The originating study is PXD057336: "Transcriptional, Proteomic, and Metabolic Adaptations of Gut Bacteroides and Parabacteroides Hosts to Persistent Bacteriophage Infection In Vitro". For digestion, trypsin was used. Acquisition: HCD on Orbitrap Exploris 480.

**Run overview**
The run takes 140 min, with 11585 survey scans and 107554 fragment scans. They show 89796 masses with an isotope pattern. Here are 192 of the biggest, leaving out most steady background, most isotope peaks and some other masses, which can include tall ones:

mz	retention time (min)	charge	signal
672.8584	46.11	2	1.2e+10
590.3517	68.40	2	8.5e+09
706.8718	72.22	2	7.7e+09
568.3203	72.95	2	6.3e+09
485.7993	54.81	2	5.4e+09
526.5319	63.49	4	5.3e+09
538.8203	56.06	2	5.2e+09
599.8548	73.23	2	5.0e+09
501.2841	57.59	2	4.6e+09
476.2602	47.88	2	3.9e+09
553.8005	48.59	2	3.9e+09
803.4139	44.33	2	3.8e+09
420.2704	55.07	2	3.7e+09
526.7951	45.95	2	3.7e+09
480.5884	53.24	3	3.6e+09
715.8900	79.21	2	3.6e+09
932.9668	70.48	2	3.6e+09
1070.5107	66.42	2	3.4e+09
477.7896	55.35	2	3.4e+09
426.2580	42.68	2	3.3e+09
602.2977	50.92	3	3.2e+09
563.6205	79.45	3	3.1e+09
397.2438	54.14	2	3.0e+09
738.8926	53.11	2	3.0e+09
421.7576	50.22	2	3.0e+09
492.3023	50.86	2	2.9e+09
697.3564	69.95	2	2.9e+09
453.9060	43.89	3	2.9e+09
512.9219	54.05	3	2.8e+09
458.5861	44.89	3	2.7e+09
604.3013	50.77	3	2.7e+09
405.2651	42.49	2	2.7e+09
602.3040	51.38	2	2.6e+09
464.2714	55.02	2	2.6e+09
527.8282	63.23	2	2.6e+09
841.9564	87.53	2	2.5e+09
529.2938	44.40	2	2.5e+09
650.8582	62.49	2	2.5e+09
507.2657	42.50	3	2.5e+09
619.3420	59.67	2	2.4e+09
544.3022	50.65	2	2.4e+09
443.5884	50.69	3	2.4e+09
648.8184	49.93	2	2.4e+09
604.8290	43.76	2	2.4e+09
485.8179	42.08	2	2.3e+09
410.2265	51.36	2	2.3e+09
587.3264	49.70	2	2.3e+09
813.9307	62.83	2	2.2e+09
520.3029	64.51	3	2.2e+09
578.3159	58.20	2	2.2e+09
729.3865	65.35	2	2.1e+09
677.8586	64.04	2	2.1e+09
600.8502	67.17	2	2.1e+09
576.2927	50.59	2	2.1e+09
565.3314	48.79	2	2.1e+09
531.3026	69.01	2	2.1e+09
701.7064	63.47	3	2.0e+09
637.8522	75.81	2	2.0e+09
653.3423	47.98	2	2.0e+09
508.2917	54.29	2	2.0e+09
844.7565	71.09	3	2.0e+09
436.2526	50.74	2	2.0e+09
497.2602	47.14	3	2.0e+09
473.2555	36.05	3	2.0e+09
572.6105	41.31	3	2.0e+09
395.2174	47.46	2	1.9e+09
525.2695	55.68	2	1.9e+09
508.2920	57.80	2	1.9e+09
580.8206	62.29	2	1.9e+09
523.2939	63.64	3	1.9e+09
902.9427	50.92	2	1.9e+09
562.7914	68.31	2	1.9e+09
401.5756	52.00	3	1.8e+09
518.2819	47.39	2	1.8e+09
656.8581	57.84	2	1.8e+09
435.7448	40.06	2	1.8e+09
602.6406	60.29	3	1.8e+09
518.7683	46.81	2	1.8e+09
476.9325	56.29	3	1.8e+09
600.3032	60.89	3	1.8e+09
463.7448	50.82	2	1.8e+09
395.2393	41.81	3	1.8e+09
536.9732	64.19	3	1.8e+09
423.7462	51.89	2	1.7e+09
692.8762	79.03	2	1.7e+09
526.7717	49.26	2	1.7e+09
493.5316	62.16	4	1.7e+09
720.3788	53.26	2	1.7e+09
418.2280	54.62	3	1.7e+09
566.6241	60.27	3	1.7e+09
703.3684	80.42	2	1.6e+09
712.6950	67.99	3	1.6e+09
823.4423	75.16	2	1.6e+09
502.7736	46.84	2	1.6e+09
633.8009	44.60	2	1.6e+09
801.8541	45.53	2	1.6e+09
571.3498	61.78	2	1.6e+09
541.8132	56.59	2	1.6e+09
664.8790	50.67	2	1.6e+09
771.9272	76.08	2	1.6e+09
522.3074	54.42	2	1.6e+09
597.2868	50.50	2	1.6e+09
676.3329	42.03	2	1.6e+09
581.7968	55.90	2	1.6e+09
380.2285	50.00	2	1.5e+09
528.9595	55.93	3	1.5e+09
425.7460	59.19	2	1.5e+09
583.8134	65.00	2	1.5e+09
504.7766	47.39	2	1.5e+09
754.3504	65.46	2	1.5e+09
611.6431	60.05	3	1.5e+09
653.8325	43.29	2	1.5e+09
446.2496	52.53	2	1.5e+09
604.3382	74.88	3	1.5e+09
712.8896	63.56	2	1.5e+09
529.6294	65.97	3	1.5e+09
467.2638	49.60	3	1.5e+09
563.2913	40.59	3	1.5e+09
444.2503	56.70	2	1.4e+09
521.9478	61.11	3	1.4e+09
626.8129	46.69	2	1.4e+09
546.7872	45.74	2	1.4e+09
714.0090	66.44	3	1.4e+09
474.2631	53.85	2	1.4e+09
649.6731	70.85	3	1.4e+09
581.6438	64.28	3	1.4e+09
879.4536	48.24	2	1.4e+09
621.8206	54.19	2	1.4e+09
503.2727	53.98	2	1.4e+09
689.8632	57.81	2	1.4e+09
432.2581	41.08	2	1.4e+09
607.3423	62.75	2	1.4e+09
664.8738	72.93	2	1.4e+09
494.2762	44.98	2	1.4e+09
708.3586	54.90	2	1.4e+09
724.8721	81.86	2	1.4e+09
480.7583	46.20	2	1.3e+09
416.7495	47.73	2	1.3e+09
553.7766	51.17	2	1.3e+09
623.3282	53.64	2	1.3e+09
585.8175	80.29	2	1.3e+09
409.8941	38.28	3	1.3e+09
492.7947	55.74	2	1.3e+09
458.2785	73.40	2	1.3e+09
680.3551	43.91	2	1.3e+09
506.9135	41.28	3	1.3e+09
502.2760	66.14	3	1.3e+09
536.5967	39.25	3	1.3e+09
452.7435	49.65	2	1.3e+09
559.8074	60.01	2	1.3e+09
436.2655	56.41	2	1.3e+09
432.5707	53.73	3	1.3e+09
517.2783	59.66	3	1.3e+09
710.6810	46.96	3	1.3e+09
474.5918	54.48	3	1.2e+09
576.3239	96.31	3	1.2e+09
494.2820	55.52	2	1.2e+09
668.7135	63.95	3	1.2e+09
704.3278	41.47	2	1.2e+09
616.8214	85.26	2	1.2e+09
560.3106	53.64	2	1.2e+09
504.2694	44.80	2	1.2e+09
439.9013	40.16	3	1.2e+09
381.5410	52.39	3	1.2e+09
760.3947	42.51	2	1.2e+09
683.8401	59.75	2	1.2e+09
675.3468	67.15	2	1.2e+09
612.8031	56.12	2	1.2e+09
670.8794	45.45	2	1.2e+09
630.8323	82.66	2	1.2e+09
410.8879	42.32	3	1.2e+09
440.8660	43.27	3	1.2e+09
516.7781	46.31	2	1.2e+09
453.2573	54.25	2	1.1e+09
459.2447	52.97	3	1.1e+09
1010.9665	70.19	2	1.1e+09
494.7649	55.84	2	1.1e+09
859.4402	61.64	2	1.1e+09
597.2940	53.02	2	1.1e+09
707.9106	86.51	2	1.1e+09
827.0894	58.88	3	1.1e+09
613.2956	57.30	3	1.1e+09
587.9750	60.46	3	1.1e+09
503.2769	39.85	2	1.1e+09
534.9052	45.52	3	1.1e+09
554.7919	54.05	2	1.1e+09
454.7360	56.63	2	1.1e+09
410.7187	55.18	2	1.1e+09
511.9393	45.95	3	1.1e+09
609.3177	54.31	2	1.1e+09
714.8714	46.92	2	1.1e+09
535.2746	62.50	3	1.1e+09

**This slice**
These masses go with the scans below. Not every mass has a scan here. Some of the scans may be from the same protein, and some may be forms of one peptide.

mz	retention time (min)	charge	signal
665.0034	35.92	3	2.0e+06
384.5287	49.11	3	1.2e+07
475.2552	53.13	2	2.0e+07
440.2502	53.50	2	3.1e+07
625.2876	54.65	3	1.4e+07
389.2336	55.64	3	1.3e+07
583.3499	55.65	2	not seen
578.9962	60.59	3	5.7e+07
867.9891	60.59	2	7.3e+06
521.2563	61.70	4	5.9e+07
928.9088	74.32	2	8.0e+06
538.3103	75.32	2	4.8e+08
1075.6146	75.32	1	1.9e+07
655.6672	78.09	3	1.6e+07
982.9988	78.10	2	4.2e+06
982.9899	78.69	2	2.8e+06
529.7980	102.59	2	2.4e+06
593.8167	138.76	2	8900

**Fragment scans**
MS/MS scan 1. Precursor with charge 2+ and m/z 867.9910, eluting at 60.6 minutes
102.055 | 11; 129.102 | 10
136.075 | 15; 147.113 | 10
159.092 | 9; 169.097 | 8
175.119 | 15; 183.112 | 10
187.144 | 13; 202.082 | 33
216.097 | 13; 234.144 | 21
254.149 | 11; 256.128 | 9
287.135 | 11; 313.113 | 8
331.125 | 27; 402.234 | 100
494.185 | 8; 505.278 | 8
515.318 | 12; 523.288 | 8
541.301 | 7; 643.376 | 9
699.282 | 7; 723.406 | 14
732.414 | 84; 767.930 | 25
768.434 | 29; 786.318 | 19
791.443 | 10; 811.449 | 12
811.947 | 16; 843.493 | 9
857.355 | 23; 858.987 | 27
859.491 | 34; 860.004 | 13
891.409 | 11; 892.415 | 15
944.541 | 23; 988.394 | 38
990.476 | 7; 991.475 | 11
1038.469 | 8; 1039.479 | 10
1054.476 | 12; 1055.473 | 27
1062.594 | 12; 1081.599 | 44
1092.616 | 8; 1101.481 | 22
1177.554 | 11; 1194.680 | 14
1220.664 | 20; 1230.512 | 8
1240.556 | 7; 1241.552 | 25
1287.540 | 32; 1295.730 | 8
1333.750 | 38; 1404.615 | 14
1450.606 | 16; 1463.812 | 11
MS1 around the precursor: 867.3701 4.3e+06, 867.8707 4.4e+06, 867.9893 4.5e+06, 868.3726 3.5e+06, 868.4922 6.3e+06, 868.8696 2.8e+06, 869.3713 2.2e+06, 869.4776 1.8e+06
Annotation:
129.102 → y1-H2O
147.113 → y1
169.097 → int(AP)
183.112 → b2-H2O
234.144 → y2
254.149 → b3-H2O
256.128 → int(SAP)
402.234 → y4
515.318 → y5
523.288 → b6-H2O
541.301 → b6
643.376 → y6
723.406 → y14-H2O^2
732.414 → y14^2
767.930 → y15^2
768.434 → y15^2 isotope
791.443 → b8
811.449 → y16^2
811.947 → y16^2 isotope
843.493 → y8
858.987 → prec-H2O^2
859.491 → prec-H2O^2 isotope
944.541 → y9
1081.599 → y10
1194.680 → y11
1220.664 → b12
1295.730 → y12
1333.750 → b13
1463.812 → y14
Hits:
#1 LSAPATLHTTVQLPASK	0.99
Protein: 3-phosphoshikimate 1-carboxyvinyltransferase (aroA, A0A415NCF5, Bacteroides intestinalis)
Probably co-isolated: SAGAYGEIMASSYNC(cam)R, 2+, precursor 868.87. Ions: y1 175.119, b3 216.097, b4 287.135, y6 786.318, y7 857.355, y8 988.394, y9 1101.481, y11 1287.540, y12 1450.606

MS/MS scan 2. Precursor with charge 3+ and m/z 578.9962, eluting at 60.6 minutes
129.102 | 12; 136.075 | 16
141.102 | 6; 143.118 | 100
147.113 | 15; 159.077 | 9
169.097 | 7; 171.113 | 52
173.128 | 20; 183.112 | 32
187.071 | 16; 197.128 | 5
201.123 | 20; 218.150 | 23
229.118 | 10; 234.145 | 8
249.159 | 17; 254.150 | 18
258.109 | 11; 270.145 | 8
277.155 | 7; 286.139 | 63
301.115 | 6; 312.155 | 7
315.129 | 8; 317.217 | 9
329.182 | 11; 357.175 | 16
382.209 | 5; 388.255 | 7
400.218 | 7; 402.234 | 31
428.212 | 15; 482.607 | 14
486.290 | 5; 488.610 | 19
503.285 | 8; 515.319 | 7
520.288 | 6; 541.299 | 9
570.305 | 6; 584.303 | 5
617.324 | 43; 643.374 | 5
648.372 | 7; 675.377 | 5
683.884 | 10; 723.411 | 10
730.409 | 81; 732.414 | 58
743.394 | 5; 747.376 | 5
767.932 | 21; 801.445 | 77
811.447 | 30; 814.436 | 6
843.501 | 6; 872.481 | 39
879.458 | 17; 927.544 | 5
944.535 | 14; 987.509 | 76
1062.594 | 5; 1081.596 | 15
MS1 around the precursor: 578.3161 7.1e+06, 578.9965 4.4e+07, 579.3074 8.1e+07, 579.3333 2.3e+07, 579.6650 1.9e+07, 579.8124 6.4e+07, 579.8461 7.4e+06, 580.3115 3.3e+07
The same neutral mass as scan 1, in a different charge state and at about the same time. The peaks in common include scan 1's y5, y6, y8, y9, y10, y14^2, y15^2 and y16^2.
Annotation:
129.102 → y1-H2O
147.113 → y1
173.128 → a2
183.112 → b2-H2O
201.123 → b2
234.145 → y2
249.159 → y5-H2O^2
254.150 → b3-H2O
270.145 → int(PAT)
329.182 → int(TVQ)
402.234 → y4
488.610 → y14^3
515.319 → y5
520.288 → int(PATLH)
541.299 → b6
643.374 → y6
648.372 → y12^2
675.377 → y13-NH3^2
683.884 → y13^2
723.411 → y14-H2O^2
732.414 → y14^2
767.932 → y15^2
811.447 → y16^2
843.501 → y8
944.535 → y9
1081.596 → y10
Hits:
#1 LSAPATLHTTVQLPASK	0.99
Protein: 3-phosphoshikimate 1-carboxyvinyltransferase (aroA, A0A415NCF5, Bacteroides intestinalis)
Probably co-isolated: GLDAALNDAVAK, 2+, precursor 579.31. Ions: b2 171.113, y2 218.150, b3 286.139, y3 317.217, b4 357.175, y4 388.255, b5 428.212, y5 503.285, y6 617.324, y7 730.409, y8 801.445, y9 872.481, y10 987.509

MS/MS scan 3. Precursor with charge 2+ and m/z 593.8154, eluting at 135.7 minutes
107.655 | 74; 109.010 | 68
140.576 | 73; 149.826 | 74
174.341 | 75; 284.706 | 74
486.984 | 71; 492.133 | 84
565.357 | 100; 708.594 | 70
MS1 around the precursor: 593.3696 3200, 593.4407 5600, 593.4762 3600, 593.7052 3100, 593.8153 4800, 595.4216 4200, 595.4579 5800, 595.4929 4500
Annotation:
565.357 → y4
Hits:
#1 SYNKEYRVK	0.60
Protein: Peptidase (GKD70_23425, A0A9Q4MTV7, Parabacteroides distasonis), if the peptide is right

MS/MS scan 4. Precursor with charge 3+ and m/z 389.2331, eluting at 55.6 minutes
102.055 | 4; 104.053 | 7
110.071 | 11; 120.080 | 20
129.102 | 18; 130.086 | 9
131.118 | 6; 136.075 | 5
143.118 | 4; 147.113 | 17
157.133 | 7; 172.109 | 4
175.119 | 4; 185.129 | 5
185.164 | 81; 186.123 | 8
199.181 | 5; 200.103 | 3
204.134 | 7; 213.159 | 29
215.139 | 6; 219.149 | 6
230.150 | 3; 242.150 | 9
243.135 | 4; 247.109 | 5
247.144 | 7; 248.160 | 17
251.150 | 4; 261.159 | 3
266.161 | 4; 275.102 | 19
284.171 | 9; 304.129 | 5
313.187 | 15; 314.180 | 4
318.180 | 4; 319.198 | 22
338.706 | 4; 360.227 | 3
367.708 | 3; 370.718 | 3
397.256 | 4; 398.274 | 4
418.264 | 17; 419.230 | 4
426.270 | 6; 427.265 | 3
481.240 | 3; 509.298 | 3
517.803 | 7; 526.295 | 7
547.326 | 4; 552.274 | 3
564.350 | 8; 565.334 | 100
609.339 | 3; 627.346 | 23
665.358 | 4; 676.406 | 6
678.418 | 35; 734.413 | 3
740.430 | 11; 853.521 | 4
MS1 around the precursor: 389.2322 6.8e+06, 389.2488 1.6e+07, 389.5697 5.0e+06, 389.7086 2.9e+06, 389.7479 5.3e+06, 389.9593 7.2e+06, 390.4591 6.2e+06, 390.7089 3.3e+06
Annotation:
102.055 → imm(E)
110.071 → imm(H)
129.102 → y1-H2O
130.086 → y1-NH3
147.113 → y1
242.150 → b2
266.161 → y2-H2O
284.171 → y2
313.187 → b3
314.180 → y5^2
370.718 → y6^2
397.256 → y3
398.274 → a4
426.270 → b4
427.265 → y7^2
481.240 → int(TELH)
517.803 → y9-H2O^2
526.295 → y4
609.339 → y5-H2O
627.346 → y5
740.430 → y6
853.521 → y7
Hits:
#1 IQALITELHK	0.90
Protein: 3-phosphoshikimate 1-carboxyvinyltransferase (aroA, A0A415NCF5, Bacteroides intestinalis)

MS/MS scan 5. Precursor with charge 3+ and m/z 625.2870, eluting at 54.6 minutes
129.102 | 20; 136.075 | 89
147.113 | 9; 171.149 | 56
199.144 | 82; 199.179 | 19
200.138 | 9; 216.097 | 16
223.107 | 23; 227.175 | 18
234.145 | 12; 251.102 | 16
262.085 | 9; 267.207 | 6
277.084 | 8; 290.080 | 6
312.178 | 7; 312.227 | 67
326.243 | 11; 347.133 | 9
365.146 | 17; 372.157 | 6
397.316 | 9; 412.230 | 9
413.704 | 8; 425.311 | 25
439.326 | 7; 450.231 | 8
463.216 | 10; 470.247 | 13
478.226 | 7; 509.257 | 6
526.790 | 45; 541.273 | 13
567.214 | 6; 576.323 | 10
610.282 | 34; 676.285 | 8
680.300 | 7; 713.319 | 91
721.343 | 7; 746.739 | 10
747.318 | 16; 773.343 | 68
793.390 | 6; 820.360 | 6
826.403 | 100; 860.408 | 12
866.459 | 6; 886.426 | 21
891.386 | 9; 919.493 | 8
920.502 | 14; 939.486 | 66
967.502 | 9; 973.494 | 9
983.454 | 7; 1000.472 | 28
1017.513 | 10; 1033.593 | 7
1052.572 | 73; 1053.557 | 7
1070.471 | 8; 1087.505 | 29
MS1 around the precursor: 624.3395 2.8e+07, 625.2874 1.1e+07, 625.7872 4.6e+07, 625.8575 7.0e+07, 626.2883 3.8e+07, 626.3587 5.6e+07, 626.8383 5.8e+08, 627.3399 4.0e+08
Annotation:
136.075 → imm(Y)
262.085 → a2
290.080 → b2
312.178 → y2
820.360 → y6
891.386 → y7
983.454 → b9
Hits:
#1 C(cam)EPEASPVIATYEDHR	0.90
Protein: 3-phosphoshikimate 1-carboxyvinyltransferase (aroA, A0A415NCF5, Bacteroides intestinalis)
Probably co-isolated: YSNLYFNDSK, 2+, precursor 625.79. Ions: y1 147.113, y2 234.145, b2 251.102, b3 365.146, y4 463.216, b4 478.226, y5 610.282, y6 773.343, y7 886.426, y8 1000.472, y9 1087.505

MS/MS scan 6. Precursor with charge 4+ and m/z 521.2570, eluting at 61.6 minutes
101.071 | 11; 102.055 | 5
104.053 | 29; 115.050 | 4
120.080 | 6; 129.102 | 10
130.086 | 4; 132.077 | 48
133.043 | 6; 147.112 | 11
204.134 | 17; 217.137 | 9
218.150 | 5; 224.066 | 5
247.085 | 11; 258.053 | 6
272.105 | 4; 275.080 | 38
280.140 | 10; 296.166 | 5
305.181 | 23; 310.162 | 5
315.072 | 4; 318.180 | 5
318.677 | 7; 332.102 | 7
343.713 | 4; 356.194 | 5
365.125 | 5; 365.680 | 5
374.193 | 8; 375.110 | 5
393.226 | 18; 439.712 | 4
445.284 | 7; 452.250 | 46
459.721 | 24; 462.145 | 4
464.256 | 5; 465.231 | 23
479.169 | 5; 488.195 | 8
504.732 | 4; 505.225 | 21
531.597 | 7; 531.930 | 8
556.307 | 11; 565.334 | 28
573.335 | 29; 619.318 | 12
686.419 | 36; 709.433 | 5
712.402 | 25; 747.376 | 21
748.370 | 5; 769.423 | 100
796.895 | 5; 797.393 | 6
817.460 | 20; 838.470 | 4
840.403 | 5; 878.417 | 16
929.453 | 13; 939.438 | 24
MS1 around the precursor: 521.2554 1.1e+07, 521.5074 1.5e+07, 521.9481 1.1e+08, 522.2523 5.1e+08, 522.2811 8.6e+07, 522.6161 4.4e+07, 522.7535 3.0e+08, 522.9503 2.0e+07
Annotation:
101.071 → imm(Q)
104.053 → imm(M)
120.080 → imm(F)
129.102 → y1-H2O
130.086 → y1-NH3
147.112 → y1
204.134 → y2
305.181 → y3
332.102 → b3
439.712 → y9^2
464.256 → b8-H2O^2
505.225 → y10^2
878.417 → y9
Hits:
#1 DTDKLFKPQMSDGKADTGK	0.80
Protein: MarR family transcriptional regulator (GA398_14370, A0A7J5PVC4, Bacteroides xylanisolvens), if the peptide is right
Probably co-isolated: AAHLPEQMIQNIAK, 3+, precursor 521.95. Ions: y2 218.150, b3 280.140, b4 393.226, y5 573.335, b6 619.318, y6 686.419, b7 747.376, y7 817.460

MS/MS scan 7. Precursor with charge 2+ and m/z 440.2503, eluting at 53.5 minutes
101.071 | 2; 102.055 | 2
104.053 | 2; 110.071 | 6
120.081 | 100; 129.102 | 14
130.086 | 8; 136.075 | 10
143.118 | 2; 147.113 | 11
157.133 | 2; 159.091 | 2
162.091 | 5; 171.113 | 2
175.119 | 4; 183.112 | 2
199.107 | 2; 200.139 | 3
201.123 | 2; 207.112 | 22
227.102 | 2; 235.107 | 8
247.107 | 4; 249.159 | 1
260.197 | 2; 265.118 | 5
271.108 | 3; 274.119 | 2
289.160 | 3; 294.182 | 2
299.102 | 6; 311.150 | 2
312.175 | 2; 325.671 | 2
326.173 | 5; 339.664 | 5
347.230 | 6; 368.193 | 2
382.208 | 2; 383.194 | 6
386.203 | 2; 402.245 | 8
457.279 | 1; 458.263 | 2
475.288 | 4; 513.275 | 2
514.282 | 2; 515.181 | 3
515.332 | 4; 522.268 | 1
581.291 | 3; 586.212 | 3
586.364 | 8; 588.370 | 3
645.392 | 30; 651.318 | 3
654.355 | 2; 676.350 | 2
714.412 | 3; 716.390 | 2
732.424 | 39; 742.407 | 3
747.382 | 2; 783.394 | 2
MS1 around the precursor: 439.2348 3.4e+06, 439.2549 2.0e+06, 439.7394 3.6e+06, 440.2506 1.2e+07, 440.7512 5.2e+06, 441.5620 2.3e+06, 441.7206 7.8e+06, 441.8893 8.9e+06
Annotation:
101.071 → imm(Q)
120.081 → imm(F)
129.102 → y1-H2O
130.086 → y1-NH3
143.118 → int(GL-CO)
147.113 → y1
171.113 → int(GL)
183.112 → int(SL-H2O)
201.123 → int(SL)
207.112 → a2
235.107 → b2
260.197 → y2
274.119 → b3-H2O
347.230 → y3
386.203 → int(SGLQ)
457.279 → y4-H2O
458.263 → y4-NH3
475.288 → y4
588.370 → y5
645.392 → y6
714.412 → y7-H2O
732.424 → y7
Hits:
#1 FSGLQSLK	0.99
Protein: 3-phosphoshikimate 1-carboxyvinyltransferase (aroA, A0A415NCF5, Bacteroides intestinalis)

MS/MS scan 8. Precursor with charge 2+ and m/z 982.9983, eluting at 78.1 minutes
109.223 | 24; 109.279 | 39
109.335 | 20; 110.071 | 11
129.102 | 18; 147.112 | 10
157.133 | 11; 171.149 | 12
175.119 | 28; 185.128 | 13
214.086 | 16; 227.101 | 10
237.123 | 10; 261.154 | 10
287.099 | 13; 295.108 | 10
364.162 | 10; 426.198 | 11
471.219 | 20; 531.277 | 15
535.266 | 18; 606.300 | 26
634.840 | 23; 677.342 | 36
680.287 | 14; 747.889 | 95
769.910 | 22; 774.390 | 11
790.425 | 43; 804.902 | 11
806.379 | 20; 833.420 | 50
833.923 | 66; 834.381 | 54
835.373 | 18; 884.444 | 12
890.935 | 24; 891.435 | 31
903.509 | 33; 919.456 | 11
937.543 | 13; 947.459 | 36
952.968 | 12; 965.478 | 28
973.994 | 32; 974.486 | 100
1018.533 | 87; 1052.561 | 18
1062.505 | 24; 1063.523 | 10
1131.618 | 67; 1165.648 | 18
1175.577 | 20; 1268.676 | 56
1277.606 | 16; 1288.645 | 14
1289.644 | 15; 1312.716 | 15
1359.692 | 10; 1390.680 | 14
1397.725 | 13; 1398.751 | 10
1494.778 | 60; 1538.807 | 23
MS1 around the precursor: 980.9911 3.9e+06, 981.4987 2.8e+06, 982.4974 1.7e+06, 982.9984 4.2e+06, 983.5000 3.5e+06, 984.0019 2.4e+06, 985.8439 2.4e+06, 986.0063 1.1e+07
Annotation:
110.071 → imm(H)
157.133 → a2
175.119 → y1
185.128 → b2
227.101 → int(PE)
287.099 → int(DGN)
364.162 → int(PEH)
471.219 → b5
535.266 → y5
606.300 → y6
634.840 → y12^2
677.342 → y7
680.287 → b7-NH3
747.889 → y14^2
790.425 → y8
804.902 → y15^2
806.379 → a8
833.420 → y16^2
833.923 → y16^2 isotope
834.381 → b8
890.935 → y17^2
891.435 → y17^2 isotope
903.509 → y9
947.459 → b9
973.994 → prec-H2O^2
974.486 → prec-NH3^2
1018.533 → y10
1131.618 → y11
1175.577 → b11
1268.676 → y12
1288.645 → b12
1289.644 → b12 isotope
1359.692 → b13
1397.725 → y13
1494.778 → y14
Hits:
#1 ALDGNPEHIDILAAGTAMR	0.99
Protein: 3-phosphoshikimate 1-carboxyvinyltransferase (aroA, A0A415NCF5, Bacteroides intestinalis)

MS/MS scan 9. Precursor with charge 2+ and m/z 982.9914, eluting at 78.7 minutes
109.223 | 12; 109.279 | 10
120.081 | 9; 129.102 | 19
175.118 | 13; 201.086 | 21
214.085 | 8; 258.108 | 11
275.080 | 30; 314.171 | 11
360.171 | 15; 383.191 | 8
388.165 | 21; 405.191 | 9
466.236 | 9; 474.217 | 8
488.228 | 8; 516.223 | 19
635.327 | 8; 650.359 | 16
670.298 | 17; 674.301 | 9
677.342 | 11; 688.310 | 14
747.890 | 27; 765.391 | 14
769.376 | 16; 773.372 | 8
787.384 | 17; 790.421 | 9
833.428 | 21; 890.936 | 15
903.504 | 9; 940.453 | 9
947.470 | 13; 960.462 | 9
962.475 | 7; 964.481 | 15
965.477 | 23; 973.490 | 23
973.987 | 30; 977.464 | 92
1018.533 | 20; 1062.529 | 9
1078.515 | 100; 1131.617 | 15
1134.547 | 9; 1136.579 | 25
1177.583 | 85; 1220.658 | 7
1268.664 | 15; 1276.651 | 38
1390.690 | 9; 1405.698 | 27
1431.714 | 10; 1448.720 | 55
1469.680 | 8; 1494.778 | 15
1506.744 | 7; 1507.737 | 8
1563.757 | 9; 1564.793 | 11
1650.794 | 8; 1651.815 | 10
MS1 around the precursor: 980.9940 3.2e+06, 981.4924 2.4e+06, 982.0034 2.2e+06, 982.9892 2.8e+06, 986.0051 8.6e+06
The same precursor as scan 8. The peaks in common include scan 8's y9, y10, y11, y12, y14, y14^2, y16^2 and y17^2.
Annotation:
175.118 → y1
360.171 → y3-NH3
677.342 → y7
747.890 → y14^2
790.421 → y8
833.428 → y16^2
890.936 → y17^2
903.504 → y9
947.470 → b9
973.987 → prec-H2O^2
1018.533 → y10
1131.617 → y11
1268.664 → y12
1494.778 → y14
Hits:
#1 ALDGNPEHIDILAAGTAMR	0.99
Protein: 3-phosphoshikimate 1-carboxyvinyltransferase (aroA, A0A415NCF5, Bacteroides intestinalis)
Probably co-isolated: AEISGTEVVTPDDALGYAR, 2+, precursor 982.48. Ions: b2 201.086, b3 314.171, y6 650.359, b7 688.310, y7 765.391, b8 787.384, y9 977.464, y10 1078.515, y11 1177.583, y12 1276.651, y13 1405.698, y14 1506.744, y15 1563.757, y16 1650.794

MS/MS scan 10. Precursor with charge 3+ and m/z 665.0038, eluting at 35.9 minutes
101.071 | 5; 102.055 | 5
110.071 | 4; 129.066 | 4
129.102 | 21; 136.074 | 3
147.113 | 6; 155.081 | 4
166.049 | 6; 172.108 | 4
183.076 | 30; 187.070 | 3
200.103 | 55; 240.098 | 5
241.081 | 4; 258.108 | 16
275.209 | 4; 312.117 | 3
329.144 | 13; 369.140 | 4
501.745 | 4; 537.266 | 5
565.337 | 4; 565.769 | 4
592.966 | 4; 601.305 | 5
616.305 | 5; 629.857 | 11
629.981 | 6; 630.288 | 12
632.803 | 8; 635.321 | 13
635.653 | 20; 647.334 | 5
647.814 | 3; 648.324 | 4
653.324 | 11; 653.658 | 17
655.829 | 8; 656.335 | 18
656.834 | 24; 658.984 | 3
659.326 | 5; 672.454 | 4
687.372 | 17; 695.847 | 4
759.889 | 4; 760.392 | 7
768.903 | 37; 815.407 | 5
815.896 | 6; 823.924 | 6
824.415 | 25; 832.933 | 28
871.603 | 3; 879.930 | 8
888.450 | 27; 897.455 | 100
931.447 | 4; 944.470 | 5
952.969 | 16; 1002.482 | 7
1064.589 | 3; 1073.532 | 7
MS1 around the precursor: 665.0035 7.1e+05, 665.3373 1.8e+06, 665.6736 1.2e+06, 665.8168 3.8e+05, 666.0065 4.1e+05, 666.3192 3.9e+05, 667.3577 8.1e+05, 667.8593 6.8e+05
Annotation: no ion series assigned
Hits: unknown

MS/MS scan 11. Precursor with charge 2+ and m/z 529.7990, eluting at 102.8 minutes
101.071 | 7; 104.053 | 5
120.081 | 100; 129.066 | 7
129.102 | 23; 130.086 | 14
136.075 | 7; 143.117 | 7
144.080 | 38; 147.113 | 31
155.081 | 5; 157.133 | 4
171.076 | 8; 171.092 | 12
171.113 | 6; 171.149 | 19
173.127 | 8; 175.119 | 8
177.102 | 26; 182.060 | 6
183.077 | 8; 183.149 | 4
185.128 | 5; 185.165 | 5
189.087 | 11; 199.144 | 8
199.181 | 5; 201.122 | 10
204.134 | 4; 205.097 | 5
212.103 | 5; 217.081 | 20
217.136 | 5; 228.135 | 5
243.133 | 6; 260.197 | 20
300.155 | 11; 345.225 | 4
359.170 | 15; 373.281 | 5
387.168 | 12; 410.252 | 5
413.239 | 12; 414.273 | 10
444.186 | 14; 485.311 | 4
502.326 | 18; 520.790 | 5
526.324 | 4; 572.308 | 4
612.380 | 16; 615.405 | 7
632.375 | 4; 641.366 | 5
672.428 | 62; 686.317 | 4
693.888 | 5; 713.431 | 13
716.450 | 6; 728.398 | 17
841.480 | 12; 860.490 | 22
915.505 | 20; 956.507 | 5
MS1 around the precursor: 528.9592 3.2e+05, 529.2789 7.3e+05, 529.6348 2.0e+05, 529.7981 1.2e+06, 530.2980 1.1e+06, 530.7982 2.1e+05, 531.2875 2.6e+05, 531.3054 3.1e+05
Annotation:
101.071 → imm(Q)
120.081 → imm(F)
129.102 → y1-H2O
130.086 → y1-NH3
147.113 → y1
155.081 → a2
183.077 → b2
212.103 → a3
260.197 → y2
300.155 → int(GIE)
359.170 → a4
373.281 → y3
387.168 → b4
410.252 → y7^2
413.239 → int(GIEI)
444.186 → b5
502.326 → y4
520.790 → prec-H2O^2
615.405 → y5
672.428 → y6
686.317 → b7
Hits:
#1 (pyro)-QAGFGIEIIK	0.99
Protein: 3-phosphoshikimate 1-carboxyvinyltransferase (aroA, A0A415NCF5, Bacteroides intestinalis)
Probably co-isolated: TDLSSFFLK, 2+, precursor 529.28. Ions: b2 217.081, y5 641.366, y6 728.398, y7 841.480, y8 956.507

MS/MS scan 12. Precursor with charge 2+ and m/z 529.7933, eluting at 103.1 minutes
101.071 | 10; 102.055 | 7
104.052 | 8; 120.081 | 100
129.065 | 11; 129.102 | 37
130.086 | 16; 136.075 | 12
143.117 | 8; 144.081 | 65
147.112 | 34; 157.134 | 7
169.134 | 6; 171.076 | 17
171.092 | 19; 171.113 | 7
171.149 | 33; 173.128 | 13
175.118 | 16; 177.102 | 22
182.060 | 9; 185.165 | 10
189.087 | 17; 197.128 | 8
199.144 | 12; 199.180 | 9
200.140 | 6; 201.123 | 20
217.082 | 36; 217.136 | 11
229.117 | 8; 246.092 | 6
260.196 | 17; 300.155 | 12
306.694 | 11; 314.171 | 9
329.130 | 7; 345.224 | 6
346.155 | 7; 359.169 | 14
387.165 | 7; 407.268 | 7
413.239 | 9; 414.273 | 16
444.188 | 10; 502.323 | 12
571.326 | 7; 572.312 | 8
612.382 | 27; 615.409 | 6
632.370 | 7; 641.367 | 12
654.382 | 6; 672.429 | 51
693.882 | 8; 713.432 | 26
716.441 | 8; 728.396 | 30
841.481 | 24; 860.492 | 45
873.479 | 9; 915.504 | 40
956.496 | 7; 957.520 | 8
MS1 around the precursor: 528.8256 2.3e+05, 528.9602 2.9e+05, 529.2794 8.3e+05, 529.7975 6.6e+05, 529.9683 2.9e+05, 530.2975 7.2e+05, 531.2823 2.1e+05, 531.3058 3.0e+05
Same precursor as scan 11 and at about the same time. The peaks in common include that scan's b4, b5, y1, y2, y4, y5 and y6.
Annotation:
101.071 → imm(Q)
102.055 → imm(E)
120.081 → imm(F)
129.102 → y1-H2O
130.086 → y1-NH3
147.112 → y1
260.196 → y2
300.155 → int(GIE)
359.169 → a4
387.165 → b4
413.239 → int(GIEI)
444.188 → b5
502.323 → y4
615.409 → y5
672.429 → y6
Hits:
#1 (pyro)-QAGFGIEIIK	0.90
Protein: 3-phosphoshikimate 1-carboxyvinyltransferase (aroA, A0A415NCF5, Bacteroides intestinalis)
Probably co-isolated: TDLSSFFLK, 2+, precursor 529.28. Ions: b2 217.082, y3 407.268, y5 641.367, y6 728.396, y7 841.481

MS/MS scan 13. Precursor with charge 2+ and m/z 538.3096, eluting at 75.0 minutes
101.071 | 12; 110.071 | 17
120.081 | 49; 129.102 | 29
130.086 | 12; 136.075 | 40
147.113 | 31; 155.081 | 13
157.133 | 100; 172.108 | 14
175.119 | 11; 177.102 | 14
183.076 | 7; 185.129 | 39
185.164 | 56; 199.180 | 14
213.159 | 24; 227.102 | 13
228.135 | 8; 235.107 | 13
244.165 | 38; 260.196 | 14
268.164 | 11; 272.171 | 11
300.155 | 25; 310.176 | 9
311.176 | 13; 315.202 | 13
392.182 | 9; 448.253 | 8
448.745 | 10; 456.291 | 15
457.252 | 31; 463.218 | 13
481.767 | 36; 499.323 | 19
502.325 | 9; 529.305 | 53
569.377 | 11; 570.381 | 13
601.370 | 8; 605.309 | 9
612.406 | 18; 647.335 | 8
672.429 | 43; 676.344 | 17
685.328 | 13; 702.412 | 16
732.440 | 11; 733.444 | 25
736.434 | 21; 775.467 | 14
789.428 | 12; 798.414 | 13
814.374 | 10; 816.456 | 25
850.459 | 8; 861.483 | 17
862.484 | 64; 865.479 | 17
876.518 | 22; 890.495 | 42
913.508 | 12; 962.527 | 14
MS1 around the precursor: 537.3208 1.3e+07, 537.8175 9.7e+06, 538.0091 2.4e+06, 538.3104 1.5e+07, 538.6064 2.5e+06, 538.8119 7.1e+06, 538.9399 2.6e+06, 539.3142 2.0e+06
Against scan 11, the neutral mass is about 17.02 Da heavier. Recurring here: scan 11's y1, y2, y4 and y6.
Annotation:
101.071 → a1
120.081 → imm(F)
129.102 → y1-H2O
130.086 → y1-NH3
147.113 → y1
172.108 → a2
183.076 → b2-NH3
260.196 → y2
502.325 → y4
529.305 → prec-H2O^2
672.429 → y6
685.328 → b7-H2O
798.414 → b8-H2O
876.518 → y8
Hits:
#1 QAGFGIEIIK	0.95
Protein: 3-phosphoshikimate 1-carboxyvinyltransferase (aroA, A0A415NCF5, Bacteroides intestinalis)
Probably co-isolated: ALDYIALAPK, 2+, precursor 537.81. Ions: b2 185.129, y2 244.165, b3 300.155, y3 315.202, b4 463.218, y5 499.323, y6 612.406, b6 647.335, y7 775.467, y8 890.495

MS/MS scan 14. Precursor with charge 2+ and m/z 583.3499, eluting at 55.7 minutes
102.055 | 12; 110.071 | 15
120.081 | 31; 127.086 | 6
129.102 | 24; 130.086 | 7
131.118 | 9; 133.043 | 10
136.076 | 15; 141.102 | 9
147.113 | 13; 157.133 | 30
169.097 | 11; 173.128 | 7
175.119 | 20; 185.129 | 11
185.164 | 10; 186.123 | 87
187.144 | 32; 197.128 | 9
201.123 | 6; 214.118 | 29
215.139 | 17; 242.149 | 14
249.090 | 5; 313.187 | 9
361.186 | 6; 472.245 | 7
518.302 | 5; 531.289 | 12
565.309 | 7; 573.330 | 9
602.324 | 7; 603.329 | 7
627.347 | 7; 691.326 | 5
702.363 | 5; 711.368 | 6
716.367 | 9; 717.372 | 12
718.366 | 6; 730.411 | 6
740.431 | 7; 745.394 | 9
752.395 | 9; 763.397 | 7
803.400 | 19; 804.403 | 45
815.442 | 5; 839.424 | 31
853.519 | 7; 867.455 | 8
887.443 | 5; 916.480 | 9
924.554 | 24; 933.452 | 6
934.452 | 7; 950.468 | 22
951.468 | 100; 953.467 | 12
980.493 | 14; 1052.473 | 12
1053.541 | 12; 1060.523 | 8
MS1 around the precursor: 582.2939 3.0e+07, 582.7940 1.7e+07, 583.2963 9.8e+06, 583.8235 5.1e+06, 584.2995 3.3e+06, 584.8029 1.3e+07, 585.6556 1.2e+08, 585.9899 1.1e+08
The same neutral mass as scan 4, in a different charge state and at about the same time. Recurring here: that scan's b2, b3, y1, y5, y6 and y7.
Annotation:
102.055 → imm(E)
110.071 → imm(H)
129.102 → y1-H2O
130.086 → y1-NH3
147.113 → y1
242.149 → b2
313.187 → b3
518.302 → y9-NH3^2
627.347 → y5
740.431 → y6
853.519 → y7
924.554 → y8
Hits:
#1 IQALITELHK	0.90
Protein: 3-phosphoshikimate 1-carboxyvinyltransferase (aroA, A0A415NCF5, Bacteroides intestinalis)
Probably co-isolated: NVFSNAGALDR, 2+, precursor 582.29. Ions: y1 175.119, b2 214.118, b3 361.186, y5 531.289, y6 602.324, y7 716.367, y8 803.400, y9 950.468

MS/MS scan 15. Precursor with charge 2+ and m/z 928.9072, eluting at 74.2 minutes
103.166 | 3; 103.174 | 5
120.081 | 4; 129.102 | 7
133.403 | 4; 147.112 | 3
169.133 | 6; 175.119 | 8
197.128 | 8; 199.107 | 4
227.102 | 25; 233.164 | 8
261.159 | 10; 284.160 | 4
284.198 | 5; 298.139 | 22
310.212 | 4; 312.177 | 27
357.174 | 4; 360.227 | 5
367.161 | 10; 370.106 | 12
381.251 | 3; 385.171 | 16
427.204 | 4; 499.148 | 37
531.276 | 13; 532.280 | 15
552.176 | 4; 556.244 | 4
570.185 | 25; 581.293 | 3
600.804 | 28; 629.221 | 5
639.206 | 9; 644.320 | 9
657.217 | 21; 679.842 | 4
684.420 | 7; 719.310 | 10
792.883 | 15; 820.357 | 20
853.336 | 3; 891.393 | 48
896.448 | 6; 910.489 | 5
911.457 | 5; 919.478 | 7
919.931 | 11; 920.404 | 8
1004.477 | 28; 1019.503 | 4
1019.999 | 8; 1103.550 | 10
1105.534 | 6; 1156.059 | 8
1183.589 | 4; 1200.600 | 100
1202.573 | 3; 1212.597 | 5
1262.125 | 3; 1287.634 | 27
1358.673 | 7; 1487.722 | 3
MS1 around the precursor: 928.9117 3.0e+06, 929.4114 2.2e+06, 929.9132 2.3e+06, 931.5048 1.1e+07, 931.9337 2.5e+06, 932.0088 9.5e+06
Compared with scan 5, the neutral mass is about 17.04 Da lighter. The peaks in common include that scan's y2, y6 and y7.
Annotation:
169.133 → int(PV-CO)
175.119 → y1
197.128 → int(PV)
199.107 → int(EP-CO)
227.102 → int(EP)
284.160 → int(SPV)
284.198 → int(VIA)
298.139 → int(PEA)
310.212 → int(PVI)
312.177 → y2
370.106 → b3
381.251 → int(PVIA)
385.171 → int(PEAS)
427.204 → y3
499.148 → b4
552.176 → b5-H2O
556.244 → y4
570.185 → b5
581.293 → int(PEASPV)
600.804 → y10^2
629.221 → a6
639.206 → b6-H2O
644.320 → y11^2
657.217 → b6
679.842 → y12^2
719.310 → y5
792.883 → y14^2
820.357 → y6
853.336 → b8
891.393 → y7
1004.477 → y8
1103.550 → y9
1200.600 → y10
1287.634 → y11
1358.673 → y12
1487.722 → y13
Hits:
#1 C(pyrocam)EPEASPVIATYEDHR	0.75
Protein: 3-phosphoshikimate 1-carboxyvinyltransferase (aroA, A0A415NCF5, Bacteroides intestinalis), if the peptide is right

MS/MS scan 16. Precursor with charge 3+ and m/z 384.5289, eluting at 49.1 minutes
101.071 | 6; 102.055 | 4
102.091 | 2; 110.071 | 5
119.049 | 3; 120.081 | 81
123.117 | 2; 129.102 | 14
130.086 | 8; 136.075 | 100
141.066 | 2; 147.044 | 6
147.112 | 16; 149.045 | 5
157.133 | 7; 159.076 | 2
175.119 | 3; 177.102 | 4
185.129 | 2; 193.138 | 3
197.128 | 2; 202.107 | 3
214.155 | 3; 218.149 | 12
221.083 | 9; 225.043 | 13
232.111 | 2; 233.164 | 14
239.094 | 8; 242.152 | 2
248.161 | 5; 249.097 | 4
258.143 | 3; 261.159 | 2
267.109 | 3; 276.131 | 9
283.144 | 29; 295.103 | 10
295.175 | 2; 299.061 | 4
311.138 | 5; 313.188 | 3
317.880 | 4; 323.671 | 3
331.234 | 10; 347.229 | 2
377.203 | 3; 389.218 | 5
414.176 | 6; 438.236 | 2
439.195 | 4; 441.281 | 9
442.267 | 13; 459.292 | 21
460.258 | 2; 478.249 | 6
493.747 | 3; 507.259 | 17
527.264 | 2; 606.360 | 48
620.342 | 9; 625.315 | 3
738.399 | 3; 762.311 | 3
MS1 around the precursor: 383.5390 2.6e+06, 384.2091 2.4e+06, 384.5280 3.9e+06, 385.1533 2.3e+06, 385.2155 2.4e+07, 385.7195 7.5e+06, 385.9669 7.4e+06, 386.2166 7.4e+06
Annotation:
102.055 → imm(E)
110.071 → imm(H)
120.081 → imm(F)
129.102 → y1-H2O
130.086 → y1-NH3
147.112 → y1
258.143 → y2-H2O
377.203 → y3
414.176 → b3
438.236 → y7^2
478.249 → y4
493.747 → y8-H2O^2
527.264 → b4
625.315 → y5
738.399 → y6
Hits:
#1 FEHLFTTEK	0.95
Protein: Glycosyl hydrolase, family 88 (HMPREF2531_01682, A0A139LLD7, Bacteroides intestinalis)

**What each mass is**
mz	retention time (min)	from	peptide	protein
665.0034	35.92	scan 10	no label	-
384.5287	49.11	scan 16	FEHLFTTEK	Glycosyl hydrolase, family 88 (A0A139LLD7)
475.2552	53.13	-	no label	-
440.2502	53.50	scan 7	FSGLQSLK	aroA
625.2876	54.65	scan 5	C(cam)EPEASPVIATYEDHR	aroA
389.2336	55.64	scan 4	IQALITELHK	aroA
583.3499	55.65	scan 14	IQALITELHK	aroA
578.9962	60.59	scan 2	LSAPATLHTTVQLPASK	aroA
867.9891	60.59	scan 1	LSAPATLHTTVQLPASK	aroA
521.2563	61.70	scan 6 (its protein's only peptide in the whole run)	DTDKLFKPQMSDGKADTGK (uncertain)	MarR family transcriptional regulator (A0A7J5PVC4), if the peptide is right (rests on one peptide)
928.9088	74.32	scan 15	C(pyrocam)EPEASPVIATYEDHR (uncertain)	aroA, if the peptide is right
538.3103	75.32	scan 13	QAGFGIEIIK	aroA
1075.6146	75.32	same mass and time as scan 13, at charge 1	QAGFGIEIIK	aroA
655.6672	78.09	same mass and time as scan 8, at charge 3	ALDGNPEHIDILAAGTAMR	aroA
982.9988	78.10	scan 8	ALDGNPEHIDILAAGTAMR	aroA
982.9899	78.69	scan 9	ALDGNPEHIDILAAGTAMR	aroA
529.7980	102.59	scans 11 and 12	(pyro)-QAGFGIEIIK	aroA
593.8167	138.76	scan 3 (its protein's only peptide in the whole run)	SYNKEYRVK (uncertain)	Peptidase (A0A9Q4MTV7), if the peptide is right (rests on one peptide)

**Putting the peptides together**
- Scans 1, 2, 4, 5, 7, 8, 9, 11, 12, 13 and 14: 6 peptides of 3-phosphoshikimate 1-carboxyvinyltransferase (aroA, A0A415NCF5, Bacteroides intestinalis). These scans cover residues 5-21, 55-73, 313-320, 327-336, 356-371 and 407-416 of its 416 residues. Scan 15 may belong here too.